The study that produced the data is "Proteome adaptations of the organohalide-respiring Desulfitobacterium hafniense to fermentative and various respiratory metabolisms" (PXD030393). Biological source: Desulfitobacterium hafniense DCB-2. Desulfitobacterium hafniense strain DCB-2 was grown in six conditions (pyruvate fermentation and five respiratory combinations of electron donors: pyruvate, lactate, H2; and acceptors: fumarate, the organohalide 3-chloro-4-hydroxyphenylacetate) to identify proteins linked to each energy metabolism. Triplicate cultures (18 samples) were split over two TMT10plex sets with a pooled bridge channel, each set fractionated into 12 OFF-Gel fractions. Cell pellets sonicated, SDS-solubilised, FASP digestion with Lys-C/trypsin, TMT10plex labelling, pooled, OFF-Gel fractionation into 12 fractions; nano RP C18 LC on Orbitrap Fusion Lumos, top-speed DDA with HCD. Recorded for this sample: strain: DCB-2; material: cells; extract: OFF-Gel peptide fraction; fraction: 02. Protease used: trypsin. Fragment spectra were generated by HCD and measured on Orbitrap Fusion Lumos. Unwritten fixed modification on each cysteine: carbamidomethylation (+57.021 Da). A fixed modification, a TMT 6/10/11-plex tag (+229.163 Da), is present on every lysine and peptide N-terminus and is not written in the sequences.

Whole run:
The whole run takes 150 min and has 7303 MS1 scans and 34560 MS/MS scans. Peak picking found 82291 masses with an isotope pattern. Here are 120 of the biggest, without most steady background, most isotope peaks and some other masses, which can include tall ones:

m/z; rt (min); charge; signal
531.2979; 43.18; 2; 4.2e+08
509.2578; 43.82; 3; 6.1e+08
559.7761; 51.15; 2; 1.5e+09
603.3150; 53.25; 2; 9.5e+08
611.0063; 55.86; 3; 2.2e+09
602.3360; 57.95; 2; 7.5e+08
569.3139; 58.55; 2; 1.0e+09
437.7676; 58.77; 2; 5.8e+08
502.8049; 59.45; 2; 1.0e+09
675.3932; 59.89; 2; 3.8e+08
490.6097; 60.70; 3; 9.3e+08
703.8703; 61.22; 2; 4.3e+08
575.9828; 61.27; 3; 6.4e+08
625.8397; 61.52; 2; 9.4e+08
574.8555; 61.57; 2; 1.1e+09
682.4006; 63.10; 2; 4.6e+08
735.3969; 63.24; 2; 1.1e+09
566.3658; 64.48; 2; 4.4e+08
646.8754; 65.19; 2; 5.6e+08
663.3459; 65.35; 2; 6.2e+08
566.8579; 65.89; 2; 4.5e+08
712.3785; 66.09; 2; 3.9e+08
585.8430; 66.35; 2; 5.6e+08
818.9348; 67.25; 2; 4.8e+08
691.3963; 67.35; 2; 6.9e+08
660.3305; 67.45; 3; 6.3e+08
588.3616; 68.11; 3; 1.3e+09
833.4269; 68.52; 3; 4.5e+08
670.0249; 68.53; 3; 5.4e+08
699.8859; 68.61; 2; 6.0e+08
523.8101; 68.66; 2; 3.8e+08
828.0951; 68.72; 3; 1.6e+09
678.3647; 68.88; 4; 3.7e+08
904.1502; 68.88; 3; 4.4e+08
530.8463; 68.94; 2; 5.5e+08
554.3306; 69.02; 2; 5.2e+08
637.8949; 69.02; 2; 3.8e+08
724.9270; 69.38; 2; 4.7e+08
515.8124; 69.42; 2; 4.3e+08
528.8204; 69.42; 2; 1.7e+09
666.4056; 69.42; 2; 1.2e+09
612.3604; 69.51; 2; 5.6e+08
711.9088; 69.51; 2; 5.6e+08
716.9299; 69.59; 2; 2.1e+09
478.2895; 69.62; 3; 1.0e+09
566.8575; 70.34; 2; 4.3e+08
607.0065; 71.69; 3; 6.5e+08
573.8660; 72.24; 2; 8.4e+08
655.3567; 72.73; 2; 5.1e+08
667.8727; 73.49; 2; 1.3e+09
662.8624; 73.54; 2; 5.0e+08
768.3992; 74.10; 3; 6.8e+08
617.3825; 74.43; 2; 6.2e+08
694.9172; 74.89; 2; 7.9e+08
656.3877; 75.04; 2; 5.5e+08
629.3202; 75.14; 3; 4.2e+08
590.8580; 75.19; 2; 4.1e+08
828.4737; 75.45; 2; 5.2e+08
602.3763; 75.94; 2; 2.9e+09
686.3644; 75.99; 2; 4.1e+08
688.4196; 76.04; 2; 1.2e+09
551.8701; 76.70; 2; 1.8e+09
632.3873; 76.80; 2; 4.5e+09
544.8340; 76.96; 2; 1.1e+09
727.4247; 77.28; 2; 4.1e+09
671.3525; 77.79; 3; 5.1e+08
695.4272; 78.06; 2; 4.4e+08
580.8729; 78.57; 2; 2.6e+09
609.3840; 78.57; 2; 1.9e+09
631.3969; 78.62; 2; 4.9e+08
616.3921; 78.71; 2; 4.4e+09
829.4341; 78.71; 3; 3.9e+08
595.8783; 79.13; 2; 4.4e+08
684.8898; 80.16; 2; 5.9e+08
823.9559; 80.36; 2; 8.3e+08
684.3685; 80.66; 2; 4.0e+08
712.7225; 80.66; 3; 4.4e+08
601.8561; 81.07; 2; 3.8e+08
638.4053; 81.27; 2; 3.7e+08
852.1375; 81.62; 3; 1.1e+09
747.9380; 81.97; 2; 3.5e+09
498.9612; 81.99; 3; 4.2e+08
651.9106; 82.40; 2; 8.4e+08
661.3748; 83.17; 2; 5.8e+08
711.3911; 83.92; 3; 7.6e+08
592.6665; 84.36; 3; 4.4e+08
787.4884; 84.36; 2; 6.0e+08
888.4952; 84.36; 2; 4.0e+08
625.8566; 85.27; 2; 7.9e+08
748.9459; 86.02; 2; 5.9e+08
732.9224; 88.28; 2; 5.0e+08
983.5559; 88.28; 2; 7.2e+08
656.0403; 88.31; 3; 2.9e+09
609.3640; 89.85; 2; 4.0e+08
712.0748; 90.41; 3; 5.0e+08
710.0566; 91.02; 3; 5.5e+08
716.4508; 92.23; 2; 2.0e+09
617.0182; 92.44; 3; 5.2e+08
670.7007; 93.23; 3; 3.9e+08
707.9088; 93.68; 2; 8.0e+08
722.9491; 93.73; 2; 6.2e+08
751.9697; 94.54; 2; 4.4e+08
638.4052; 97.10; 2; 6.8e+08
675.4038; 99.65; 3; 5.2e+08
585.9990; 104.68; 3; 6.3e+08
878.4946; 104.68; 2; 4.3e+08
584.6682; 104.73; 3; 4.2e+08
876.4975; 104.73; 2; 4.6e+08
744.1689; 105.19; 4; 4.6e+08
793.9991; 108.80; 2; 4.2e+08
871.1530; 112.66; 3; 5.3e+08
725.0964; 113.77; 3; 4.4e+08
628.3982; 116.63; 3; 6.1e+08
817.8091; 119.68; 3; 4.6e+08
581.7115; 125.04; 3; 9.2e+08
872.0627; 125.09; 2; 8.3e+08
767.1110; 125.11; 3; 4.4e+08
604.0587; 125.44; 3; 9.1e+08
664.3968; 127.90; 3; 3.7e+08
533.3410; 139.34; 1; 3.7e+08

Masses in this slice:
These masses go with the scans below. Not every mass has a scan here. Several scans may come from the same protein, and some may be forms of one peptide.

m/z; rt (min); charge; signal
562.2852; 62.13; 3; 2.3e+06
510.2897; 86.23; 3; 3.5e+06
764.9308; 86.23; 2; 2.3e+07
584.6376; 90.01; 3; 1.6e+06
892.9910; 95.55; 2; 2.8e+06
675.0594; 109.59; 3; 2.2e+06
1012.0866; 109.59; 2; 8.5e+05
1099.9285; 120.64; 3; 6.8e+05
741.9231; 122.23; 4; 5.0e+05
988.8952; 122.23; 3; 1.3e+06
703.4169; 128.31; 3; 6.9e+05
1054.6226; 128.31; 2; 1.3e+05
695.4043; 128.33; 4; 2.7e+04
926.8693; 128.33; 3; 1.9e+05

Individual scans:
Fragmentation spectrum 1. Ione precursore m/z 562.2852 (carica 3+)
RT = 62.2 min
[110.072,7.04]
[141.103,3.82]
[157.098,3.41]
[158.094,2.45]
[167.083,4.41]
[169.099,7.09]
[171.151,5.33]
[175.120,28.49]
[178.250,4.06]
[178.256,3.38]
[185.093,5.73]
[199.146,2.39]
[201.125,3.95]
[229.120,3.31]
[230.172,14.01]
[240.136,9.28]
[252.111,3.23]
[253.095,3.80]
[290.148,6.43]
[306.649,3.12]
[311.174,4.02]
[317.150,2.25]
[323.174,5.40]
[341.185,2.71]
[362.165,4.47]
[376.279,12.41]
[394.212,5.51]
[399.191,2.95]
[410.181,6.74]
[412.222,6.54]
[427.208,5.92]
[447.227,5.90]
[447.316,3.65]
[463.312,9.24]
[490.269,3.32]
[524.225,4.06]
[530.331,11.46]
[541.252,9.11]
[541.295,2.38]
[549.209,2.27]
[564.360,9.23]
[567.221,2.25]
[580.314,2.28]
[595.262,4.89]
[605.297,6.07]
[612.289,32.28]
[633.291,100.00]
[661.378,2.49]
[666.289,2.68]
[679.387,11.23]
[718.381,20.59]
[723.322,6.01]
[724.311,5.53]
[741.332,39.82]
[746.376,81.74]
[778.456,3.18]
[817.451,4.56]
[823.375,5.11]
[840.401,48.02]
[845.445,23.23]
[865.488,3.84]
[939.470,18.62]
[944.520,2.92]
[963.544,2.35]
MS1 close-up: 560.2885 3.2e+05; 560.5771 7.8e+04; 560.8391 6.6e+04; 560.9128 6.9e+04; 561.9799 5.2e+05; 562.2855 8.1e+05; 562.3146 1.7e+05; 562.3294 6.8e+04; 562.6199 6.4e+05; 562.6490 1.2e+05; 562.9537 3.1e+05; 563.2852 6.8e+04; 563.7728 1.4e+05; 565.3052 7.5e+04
Peak labels: y1 = 175.120, y2 = 290.148, y3 = 427.208, y4 = 541.252, y5 = 612.289, y5^2 = 306.649, y6 = 741.332, y7 = 840.401, y8 = 939.470, b2 = 447.227, b4 = 633.291, b5 = 746.376, b6 = 845.445, b7 = 944.520, y1-NH3 = 158.094, y3-NH3 = 410.181, y4-NH3 = 524.225, y5-NH3 = 595.262, y6-H2O = 723.322, y6-NH3 = 724.311, y6-H2O^2 = 362.165, y7-NH3 = 823.375, a4 = 605.297, a5 = 718.381, a6 = 817.451, internal VV-CO = 171.151, internal VV = 199.146, internal VE-CO = 201.125, internal VE = 229.120, internal NH = 252.111, internal HD = 253.095, imm. H = 110.072, tag ion = 230.172
Top candidate: GCDALVVEANHDR
Confidence in the match: 99%

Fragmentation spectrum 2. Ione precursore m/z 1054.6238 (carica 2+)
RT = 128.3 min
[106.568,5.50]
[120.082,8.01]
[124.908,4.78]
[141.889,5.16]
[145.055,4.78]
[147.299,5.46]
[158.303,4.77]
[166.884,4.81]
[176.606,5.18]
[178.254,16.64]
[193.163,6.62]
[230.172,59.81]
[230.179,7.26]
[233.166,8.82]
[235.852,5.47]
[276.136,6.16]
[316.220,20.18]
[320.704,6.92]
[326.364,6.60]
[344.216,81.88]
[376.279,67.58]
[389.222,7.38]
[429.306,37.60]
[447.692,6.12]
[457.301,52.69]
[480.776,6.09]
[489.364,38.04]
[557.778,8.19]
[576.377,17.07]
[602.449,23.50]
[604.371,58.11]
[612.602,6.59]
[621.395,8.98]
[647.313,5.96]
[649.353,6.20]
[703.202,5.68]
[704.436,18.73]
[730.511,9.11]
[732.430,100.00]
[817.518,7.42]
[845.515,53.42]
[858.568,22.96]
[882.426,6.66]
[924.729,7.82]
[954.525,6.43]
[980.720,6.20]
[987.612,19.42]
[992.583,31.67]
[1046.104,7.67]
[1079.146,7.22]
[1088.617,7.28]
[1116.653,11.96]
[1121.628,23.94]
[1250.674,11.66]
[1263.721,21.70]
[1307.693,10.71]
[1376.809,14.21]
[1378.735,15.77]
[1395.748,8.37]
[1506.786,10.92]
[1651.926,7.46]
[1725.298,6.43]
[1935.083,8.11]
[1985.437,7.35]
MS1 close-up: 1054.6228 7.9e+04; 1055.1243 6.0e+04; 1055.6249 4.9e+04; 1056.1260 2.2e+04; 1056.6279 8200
Peak labels: y1 = 376.279, y2 = 489.364, y3 = 602.449, y4 = 730.511, y6 = 858.568, y7 = 987.612, y8 = 1116.653, y9 = 1263.721, y10 = 1376.809, y12 = 1651.926, b1 = 344.216, b2 = 457.301, b3 = 604.371, b4 = 732.430, b5 = 845.515, b6 = 992.583, b7 = 1121.628, b8 = 1250.674, b9 = 1307.693, b10 = 1378.735, b11 = 1506.786, a1 = 316.220, a2 = 429.306, a3 = 576.377, a4 = 704.436, a5 = 817.518, p-NH3^2 = 1046.104, internal FQ = 276.136, internal LFQ = 389.222, imm. F = 120.082, tag ion = 230.172
Top candidate: NLFQIFEEGAQIIK
Confidence in the match: 99%

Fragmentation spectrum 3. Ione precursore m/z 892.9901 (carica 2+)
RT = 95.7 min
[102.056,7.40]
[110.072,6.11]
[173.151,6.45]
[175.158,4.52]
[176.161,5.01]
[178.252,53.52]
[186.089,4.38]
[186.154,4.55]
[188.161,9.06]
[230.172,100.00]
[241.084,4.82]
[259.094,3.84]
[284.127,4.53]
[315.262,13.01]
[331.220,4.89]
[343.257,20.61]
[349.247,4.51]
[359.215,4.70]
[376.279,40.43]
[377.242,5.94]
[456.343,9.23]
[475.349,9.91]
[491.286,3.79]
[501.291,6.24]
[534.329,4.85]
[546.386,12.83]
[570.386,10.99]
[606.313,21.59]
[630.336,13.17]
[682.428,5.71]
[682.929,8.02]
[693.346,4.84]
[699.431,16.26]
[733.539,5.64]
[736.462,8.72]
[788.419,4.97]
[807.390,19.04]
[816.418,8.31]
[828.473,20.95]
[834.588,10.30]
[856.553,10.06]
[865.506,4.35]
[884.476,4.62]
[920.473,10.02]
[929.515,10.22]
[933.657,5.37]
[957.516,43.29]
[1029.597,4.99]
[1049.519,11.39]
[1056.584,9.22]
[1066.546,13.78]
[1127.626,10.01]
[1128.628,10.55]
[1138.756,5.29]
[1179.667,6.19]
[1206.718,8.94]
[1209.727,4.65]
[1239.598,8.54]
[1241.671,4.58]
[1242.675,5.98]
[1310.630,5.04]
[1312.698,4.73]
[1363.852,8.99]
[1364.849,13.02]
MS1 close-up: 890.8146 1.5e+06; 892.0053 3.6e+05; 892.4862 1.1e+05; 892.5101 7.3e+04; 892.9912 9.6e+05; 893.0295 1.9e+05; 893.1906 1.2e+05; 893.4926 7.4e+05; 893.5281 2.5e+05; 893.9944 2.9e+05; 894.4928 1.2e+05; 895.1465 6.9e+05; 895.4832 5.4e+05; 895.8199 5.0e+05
Peak labels: y1 = 376.279, y2 = 475.349, y3 = 546.386, y4 = 736.462, y5 = 865.506, y8 = 1179.667, b1 = 377.242, b2 = 491.286, b3 = 606.313, b4 = 693.346, b5 = 807.390, b6 = 920.473, b7 = 1049.519, b8 = 1239.598, b9 = 1310.630, a1 = 349.247, p-NH3^2 = 884.476, imm. E = 102.056, tag ion = 230.172
Top candidate: FNDSNLEW(kyn)AVK
Confidence in the match: 90%

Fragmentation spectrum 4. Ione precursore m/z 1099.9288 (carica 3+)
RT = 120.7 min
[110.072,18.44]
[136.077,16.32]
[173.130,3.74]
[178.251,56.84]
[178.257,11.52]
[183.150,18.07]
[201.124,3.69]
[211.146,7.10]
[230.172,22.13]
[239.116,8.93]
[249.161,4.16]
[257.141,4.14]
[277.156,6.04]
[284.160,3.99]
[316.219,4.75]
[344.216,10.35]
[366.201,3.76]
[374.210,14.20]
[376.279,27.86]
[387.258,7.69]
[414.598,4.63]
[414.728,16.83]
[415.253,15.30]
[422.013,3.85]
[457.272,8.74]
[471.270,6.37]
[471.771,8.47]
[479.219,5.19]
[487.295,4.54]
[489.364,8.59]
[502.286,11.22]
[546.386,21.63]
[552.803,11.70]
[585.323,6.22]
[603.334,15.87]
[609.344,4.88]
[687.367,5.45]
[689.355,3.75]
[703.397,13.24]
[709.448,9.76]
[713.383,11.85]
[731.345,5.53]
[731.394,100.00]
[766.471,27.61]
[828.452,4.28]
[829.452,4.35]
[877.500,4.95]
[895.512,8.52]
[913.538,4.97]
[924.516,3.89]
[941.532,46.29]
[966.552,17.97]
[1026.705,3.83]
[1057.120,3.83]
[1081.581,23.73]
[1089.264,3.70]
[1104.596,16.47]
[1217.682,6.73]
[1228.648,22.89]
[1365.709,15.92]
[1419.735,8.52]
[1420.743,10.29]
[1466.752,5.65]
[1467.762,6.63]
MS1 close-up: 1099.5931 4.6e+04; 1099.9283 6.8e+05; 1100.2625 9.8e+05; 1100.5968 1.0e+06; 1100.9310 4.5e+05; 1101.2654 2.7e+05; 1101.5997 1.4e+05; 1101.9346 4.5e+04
Peak labels: y1 = 376.279, y2 = 489.364, y3 = 546.386, y4 = 709.448, y5 = 766.471, y6 = 895.512, y7 = 966.552, y8 = 1081.581, y9 = 1228.648, y10 = 1365.709, y11 = 1466.752, b1 = 344.216, b2 = 415.253, b3 = 502.286, b4 = 603.334, b5 = 731.394, b6 = 828.452, b7 = 941.532, b8 = 1104.596, b9 = 1217.682, b11 = 1419.735, y6-H2O = 877.500, b4-H2O = 585.323, b5-H2O = 713.383, a1 = 316.219, a2 = 387.258, a5 = 703.397, a7 = 913.538, internal LS-CO = 173.130, internal PI-CO = 183.150, internal LS = 201.124, internal PI = 211.146, internal TH = 239.116, internal IY-CO = 249.161, internal IY = 277.156, internal PIY = 374.210, internal YLSD = 479.219, internal PIYL = 487.295, internal PIYLSD = 689.355, imm. H = 110.072, imm. Y = 136.077, tag ion = 230.172, b6 isotope = 829.452, b11 isotope = 1420.743, y11 isotope = 1467.762
Top candidate: NASTQPIYLSDVLSLTHFDAEGYGIK
Confidence in the match: 99%

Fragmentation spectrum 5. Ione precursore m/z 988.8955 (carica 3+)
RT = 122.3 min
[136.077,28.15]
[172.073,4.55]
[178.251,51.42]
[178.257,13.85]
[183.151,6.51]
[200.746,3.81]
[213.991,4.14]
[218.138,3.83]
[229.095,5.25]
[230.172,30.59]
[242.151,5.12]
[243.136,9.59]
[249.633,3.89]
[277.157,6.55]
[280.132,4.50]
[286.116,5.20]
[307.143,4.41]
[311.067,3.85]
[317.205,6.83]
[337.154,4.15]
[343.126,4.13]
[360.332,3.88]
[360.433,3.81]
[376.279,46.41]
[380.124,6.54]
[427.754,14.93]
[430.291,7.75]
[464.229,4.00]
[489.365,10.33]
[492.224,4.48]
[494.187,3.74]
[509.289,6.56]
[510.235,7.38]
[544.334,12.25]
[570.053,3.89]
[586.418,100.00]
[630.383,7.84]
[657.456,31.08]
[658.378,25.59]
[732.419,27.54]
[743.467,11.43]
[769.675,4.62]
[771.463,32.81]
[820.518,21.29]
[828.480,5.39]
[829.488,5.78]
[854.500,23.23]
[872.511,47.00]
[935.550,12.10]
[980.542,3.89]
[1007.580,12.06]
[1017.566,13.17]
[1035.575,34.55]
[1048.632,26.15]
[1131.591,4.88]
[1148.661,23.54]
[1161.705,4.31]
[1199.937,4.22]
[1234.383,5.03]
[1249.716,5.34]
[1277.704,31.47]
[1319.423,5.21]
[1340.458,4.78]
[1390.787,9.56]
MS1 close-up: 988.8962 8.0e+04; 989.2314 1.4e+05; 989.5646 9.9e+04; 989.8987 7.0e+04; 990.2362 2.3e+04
Peak labels: y1 = 376.279, y2 = 489.365, y3 = 586.418, y4 = 657.456, y5 = 820.518, y6 = 935.550, y7 = 1048.632, b1 = 317.205, b2 = 430.291, b3 = 544.334, b4 = 658.378, b5 = 771.463, b6 = 872.511, b7 = 1035.575, b8 = 1148.661, b9 = 1277.704, b10 = 1390.787, b6-H2O = 854.500, b7-H2O = 1017.566, a4 = 630.383, a5 = 743.467, a7 = 1007.580, a9 = 1249.716, internal GN = 172.073, internal NN = 229.095, internal LQ = 242.151, internal LE = 243.136, internal YL = 277.157, internal GNN = 286.116, imm. Y = 136.077, tag ion = 230.172
Top candidate: SLNNLTYLELQGNNILDYAPIK
Confidence in the match: 99%

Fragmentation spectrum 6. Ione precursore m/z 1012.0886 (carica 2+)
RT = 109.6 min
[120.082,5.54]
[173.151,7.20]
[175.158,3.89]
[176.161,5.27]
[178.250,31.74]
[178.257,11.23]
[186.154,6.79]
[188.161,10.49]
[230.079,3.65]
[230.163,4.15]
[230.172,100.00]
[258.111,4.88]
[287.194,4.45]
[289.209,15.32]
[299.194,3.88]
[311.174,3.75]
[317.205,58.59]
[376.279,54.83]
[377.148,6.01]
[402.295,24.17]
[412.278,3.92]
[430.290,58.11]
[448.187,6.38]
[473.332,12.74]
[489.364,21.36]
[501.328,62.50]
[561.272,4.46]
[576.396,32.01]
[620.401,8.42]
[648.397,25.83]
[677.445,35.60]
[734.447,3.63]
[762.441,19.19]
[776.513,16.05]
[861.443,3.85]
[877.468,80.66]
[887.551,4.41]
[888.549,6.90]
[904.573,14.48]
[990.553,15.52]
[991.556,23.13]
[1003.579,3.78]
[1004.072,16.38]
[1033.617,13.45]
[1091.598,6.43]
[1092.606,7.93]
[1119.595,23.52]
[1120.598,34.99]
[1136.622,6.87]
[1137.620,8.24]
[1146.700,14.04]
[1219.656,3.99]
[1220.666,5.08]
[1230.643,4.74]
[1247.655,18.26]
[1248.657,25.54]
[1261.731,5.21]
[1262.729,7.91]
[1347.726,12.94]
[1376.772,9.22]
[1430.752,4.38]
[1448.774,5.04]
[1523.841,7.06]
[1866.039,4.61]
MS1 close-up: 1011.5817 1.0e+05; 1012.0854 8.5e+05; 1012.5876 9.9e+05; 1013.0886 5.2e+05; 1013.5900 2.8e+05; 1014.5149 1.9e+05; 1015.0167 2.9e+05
Peak labels: y1 = 376.279, y2 = 489.364, y3 = 576.396, y4 = 677.445, y5 = 776.513, y6 = 904.573, y7 = 1033.617, y8 = 1146.700, y9 = 1261.731, b1 = 317.205, b2 = 430.290, b3 = 501.328, b4 = 648.397, b5 = 762.441, b6 = 877.468, b7 = 990.553, b8 = 1119.595, b9 = 1247.655, y6-NH3 = 887.551, b2-H2O = 412.278, b11-NH3 = 1430.752, a1 = 289.209, a2 = 402.295, a3 = 473.332, a4 = 620.401, a5 = 734.447, a8 = 1091.598, a9 = 1219.656, p-NH3^2 = 1003.579, internal ND = 230.079, internal EQ = 258.111, internal FND = 377.148, internal AFND = 448.187, imm. F = 120.082, tag ion = 230.172, a8 isotope = 1092.606, a9 isotope = 1220.666, b9 isotope = 1248.657, y9 isotope = 1262.729
Top candidate: SLAFNDLEQVTSLK
Confidence in the match: 99%

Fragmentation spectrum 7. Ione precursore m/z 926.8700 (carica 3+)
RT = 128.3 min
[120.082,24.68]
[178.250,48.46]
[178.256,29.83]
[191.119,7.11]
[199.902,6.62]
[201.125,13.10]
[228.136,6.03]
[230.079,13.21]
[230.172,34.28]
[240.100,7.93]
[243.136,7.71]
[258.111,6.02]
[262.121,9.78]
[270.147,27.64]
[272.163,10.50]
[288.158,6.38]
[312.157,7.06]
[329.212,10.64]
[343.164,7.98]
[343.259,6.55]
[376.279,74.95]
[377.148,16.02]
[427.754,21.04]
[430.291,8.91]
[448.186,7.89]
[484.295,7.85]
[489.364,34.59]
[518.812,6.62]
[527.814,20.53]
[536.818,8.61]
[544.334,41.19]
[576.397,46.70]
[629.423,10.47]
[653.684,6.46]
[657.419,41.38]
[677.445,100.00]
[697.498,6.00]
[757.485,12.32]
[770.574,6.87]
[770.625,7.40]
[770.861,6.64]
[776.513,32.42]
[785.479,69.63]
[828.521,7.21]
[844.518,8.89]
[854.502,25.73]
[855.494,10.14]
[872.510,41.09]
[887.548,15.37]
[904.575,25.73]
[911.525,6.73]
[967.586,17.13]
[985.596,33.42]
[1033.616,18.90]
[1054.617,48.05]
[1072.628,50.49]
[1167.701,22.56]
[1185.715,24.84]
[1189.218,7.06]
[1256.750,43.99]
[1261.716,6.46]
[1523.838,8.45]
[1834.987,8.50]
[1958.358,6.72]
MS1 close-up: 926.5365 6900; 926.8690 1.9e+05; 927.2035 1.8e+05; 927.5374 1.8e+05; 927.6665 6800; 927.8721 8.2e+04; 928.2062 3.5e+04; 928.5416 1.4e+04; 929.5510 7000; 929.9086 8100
Compared with scan 6, this peptide measures about 755.43 Da heavier. The peaks in common include scan 6's y1, y2, y3, y4, y5, y6 and y7. Shifted by that mass: that scan's b1 to 1072.628 (b8 here), b2 to 1185.715 (b9 here), b3 to 1256.750 (b10 here).
Peak labels: y1 = 376.279, y2 = 489.364, y3 = 576.397, y4 = 677.445, y5 = 776.513, y6 = 904.575, y7 = 1033.616, b1 = 343.259, b2 = 430.291, b3 = 544.334, b4 = 657.419, b5 = 785.479, b6 = 872.510, b7 = 985.596, b8 = 1072.628, b9 = 1185.715, b10 = 1256.750, y6-NH3 = 887.548, b6-H2O = 854.502, b7-H2O = 967.586, b8-H2O = 1054.617, b9-H2O = 1167.701, a4 = 629.423, a5 = 757.485, a6 = 844.518, internal SL = 201.125, internal NL = 228.136, internal ND = 230.079, internal EQ-H2O = 240.100, internal LE = 243.136, internal EQ = 258.111, internal FN = 262.121, internal SLS-H2O = 270.147, internal SLA = 272.163, internal SLS = 288.158, internal NDL = 343.164, internal FND = 377.148, internal AFND = 448.186, imm. F = 120.082, tag ion = 230.172
Top candidate: LSNLQSLSLAFNDLEQVTSLK
Confidence in the match: 99%

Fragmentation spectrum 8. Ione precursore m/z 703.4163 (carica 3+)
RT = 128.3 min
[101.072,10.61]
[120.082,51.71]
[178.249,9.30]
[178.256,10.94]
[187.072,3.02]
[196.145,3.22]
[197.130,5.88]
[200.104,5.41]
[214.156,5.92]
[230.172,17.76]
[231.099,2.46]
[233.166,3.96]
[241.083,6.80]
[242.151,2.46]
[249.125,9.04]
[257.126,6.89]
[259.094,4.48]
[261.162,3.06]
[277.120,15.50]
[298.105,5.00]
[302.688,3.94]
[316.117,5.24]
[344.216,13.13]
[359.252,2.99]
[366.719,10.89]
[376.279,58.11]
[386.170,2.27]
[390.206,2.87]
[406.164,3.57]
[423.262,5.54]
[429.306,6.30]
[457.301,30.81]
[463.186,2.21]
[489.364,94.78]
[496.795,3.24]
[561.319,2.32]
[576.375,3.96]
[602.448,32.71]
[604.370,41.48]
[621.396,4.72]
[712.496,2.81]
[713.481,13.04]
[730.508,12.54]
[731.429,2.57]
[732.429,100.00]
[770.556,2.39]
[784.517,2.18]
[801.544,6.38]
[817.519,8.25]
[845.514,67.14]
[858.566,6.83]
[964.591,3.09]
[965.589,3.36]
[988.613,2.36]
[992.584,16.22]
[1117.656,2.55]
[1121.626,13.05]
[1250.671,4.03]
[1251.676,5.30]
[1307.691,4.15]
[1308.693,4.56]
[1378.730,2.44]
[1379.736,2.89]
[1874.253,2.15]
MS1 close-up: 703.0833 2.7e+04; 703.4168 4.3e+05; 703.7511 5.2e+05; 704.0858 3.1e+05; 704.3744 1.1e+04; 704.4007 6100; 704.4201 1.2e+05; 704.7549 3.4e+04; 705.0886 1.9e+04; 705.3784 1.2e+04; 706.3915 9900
Same neutral mass as scan 2, at another charge and at about the same time. Shared peaks include scan 2's b8, b9, b10, y1, y2, y3, y4 and y6.
Peak labels: y1 = 376.279, y2 = 489.364, y3 = 602.448, y4 = 730.508, y5 = 801.544, y6 = 858.566, b1 = 344.216, b2 = 457.301, b3 = 604.370, b4 = 732.429, b5 = 845.514, b6 = 992.584, b7 = 1121.626, b8 = 1250.671, b9 = 1307.691, b10 = 1378.730, y1-NH3 = 359.252, y4-H2O = 712.496, y4-NH3 = 713.481, y5-NH3 = 784.517, a2 = 429.306, a3 = 576.375, a5 = 817.519, a6 = 964.591, internal EG = 187.072, internal AQ = 200.104, internal QI-CO = 214.156, internal EE-CO = 231.099, internal LF-CO = 233.166, internal EE-H2O = 241.083, internal QI = 242.151, internal FE-CO = 249.125, internal GAQ = 257.126, internal EE = 259.094, internal LF = 261.162, internal FE = 277.120, internal EEG-H2O = 298.105, internal EEG = 316.117, internal EGAQ = 386.170, internal IFE = 390.206, internal FEE = 406.164, internal FEEG = 463.186, imm. Q = 101.072, imm. F = 120.082, tag ion = 230.172, a6 isotope = 965.589, b8 isotope = 1251.676, b9 isotope = 1308.693, b10 isotope = 1379.736
Top candidate: NLFQIFEEGAQIIK
Confidence in the match: 99%

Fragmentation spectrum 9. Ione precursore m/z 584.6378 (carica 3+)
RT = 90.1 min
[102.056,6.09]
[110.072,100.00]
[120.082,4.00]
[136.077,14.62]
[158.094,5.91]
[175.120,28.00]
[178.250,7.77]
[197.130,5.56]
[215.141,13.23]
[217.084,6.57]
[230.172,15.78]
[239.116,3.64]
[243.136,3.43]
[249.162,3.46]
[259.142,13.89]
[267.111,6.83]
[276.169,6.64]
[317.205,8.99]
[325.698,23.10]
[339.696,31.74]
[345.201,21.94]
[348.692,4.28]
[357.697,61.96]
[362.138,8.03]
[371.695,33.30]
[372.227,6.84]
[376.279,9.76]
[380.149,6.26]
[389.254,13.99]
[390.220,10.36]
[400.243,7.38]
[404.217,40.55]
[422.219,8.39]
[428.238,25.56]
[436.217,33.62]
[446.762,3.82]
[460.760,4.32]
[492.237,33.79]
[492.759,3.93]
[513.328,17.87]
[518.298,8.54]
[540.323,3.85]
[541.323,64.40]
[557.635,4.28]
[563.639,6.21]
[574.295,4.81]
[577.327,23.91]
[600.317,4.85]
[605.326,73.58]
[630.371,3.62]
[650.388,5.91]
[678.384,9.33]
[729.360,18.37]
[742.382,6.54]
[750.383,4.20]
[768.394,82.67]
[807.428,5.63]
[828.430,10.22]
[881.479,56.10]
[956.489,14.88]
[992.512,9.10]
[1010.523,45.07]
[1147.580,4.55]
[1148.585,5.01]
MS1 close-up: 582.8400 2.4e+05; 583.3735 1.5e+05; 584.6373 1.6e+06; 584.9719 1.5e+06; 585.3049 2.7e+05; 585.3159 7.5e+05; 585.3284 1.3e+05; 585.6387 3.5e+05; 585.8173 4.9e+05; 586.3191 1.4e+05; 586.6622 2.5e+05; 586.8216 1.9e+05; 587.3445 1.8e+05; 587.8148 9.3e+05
Peak labels: y1 = 175.120, y2 = 276.169, y3 = 389.254, y4 = 518.298, y6 = 768.394, y7 = 881.479, y8 = 1010.523, b1 = 345.201, b2 = 492.237, b3 = 605.326, b4 = 742.382, b4^2 = 371.695, b5^2 = 436.217, b6^2 = 492.759, b7 = 1147.580, b7^2 = 574.295, y1-NH3 = 158.094, y2-NH3 = 259.142, y3-NH3 = 372.227, y6-H2O = 750.383, y8-H2O = 992.512, b2-CH4SO = 428.238, b3-CH4SO = 541.323, b4-CH4SO = 678.384, b5-CH4SO = 807.428, a1 = 317.205, a3 = 577.327, internal LT-H2O = 197.130, internal LT = 215.141, internal SE = 217.084, internal HE-CO = 239.116, internal EI = 243.136, internal HE = 267.111, internal YSE-H2O = 362.138, internal YSE = 380.149, imm. E = 102.056, imm. H = 110.072, imm. Y = 136.077, tag ion = 230.172, b7 isotope = 1148.585
Top candidate: DM(ox)LHEIYSELTR
Confidence in the match: 99%

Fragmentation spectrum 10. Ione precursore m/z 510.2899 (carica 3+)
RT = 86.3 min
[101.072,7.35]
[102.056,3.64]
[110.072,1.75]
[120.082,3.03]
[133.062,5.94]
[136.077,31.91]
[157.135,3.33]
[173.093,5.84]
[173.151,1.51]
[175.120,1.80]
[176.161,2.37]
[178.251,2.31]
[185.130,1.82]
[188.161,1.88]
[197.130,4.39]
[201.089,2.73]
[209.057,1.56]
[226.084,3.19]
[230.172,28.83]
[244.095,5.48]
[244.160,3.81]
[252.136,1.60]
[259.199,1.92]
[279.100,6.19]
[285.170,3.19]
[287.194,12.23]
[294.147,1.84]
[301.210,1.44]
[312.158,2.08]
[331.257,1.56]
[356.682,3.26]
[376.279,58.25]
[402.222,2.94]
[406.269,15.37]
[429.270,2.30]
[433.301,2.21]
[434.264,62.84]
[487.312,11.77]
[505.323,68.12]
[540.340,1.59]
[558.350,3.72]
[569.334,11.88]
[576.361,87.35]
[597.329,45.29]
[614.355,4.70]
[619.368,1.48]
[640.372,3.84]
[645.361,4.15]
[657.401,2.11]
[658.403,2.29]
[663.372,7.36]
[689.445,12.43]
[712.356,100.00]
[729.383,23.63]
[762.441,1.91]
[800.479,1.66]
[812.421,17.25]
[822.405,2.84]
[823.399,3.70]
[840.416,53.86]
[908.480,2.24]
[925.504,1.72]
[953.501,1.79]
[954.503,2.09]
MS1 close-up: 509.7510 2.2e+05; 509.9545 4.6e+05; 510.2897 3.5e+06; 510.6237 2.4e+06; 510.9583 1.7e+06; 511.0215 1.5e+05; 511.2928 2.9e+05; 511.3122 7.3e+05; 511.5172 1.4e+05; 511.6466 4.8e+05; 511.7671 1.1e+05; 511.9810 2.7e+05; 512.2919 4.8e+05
Peak labels: y1 = 376.279, y2 = 505.323, y3 = 576.361, y4 = 689.445, b1 = 287.194, b2 = 434.264, b3 = 597.329, b4 = 712.356, b5 = 840.416, b6 = 953.501, y2-H2O = 487.312, y2-H2O^2 = 244.160, y3-H2O = 558.350, y5-NH3 = 800.479, b5-H2O = 822.405, a1 = 259.199, a2 = 406.269, a3 = 569.334, a5 = 812.421, a6 = 925.504, internal LA-CO = 157.135, internal AE-CO = 173.093, internal LA = 185.130, internal AE = 201.089, internal DQ = 244.095, internal YD = 279.100, imm. Q = 101.072, imm. E = 102.056, imm. F = 120.082, imm. Y = 136.077, tag ion = 230.172, b6 isotope = 954.503
Top candidate: GFYDQLAEK
Confidence in the match: 99%

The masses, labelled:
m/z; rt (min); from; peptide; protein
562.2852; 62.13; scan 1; GCDALVVEANHDR; Beta-lactamase domain protein (B8G0H4)
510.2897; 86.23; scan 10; GFYDQLAEK; Ig domain protein (B8FWI4)
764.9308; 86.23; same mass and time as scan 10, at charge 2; GFYDQLAEK; Ig domain protein (B8FWI4)
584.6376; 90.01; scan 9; DM(ox)LHEIYSELTR; hrcA
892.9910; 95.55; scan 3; FNDSNLEW(kyn)AVK; Ig domain protein (B8FWI4)
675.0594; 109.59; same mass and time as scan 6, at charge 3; SLAFNDLEQVTSLK; Ig domain protein (B8FWI4)
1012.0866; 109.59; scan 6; SLAFNDLEQVTSLK; Ig domain protein (B8FWI4)
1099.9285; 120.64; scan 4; NASTQPIYLSDVLSLTHFDAEGYGIK; Ig domain protein (B8FWI4)
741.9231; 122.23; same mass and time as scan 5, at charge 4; SLNNLTYLELQGNNILDYAPIK; Ig domain protein (B8FWI4)
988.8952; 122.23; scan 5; SLNNLTYLELQGNNILDYAPIK; Ig domain protein (B8FWI4)
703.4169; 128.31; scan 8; NLFQIFEEGAQIIK; hrcA
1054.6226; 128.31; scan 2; NLFQIFEEGAQIIK; hrcA
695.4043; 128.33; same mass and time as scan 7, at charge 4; LSNLQSLSLAFNDLEQVTSLK; Ig domain protein (B8FWI4)
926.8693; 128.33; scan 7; LSNLQSLSLAFNDLEQVTSLK; Ig domain protein (B8FWI4)

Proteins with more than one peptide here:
- Scans 2, 8 and 9: 2 peptides of Heat-inducible transcription repressor HrcA (hrcA, B8FUN6). These scans cover residues 197-208 and 256-269 of its 345 residues.
- Scans 3, 4, 5, 6, 7 and 10: 6 peptides of Ig domain protein (Dhaf_4481, B8FWI4). These scans cover residues 480-490, 496-521, 553-595 and 618-626 of its 637 residues.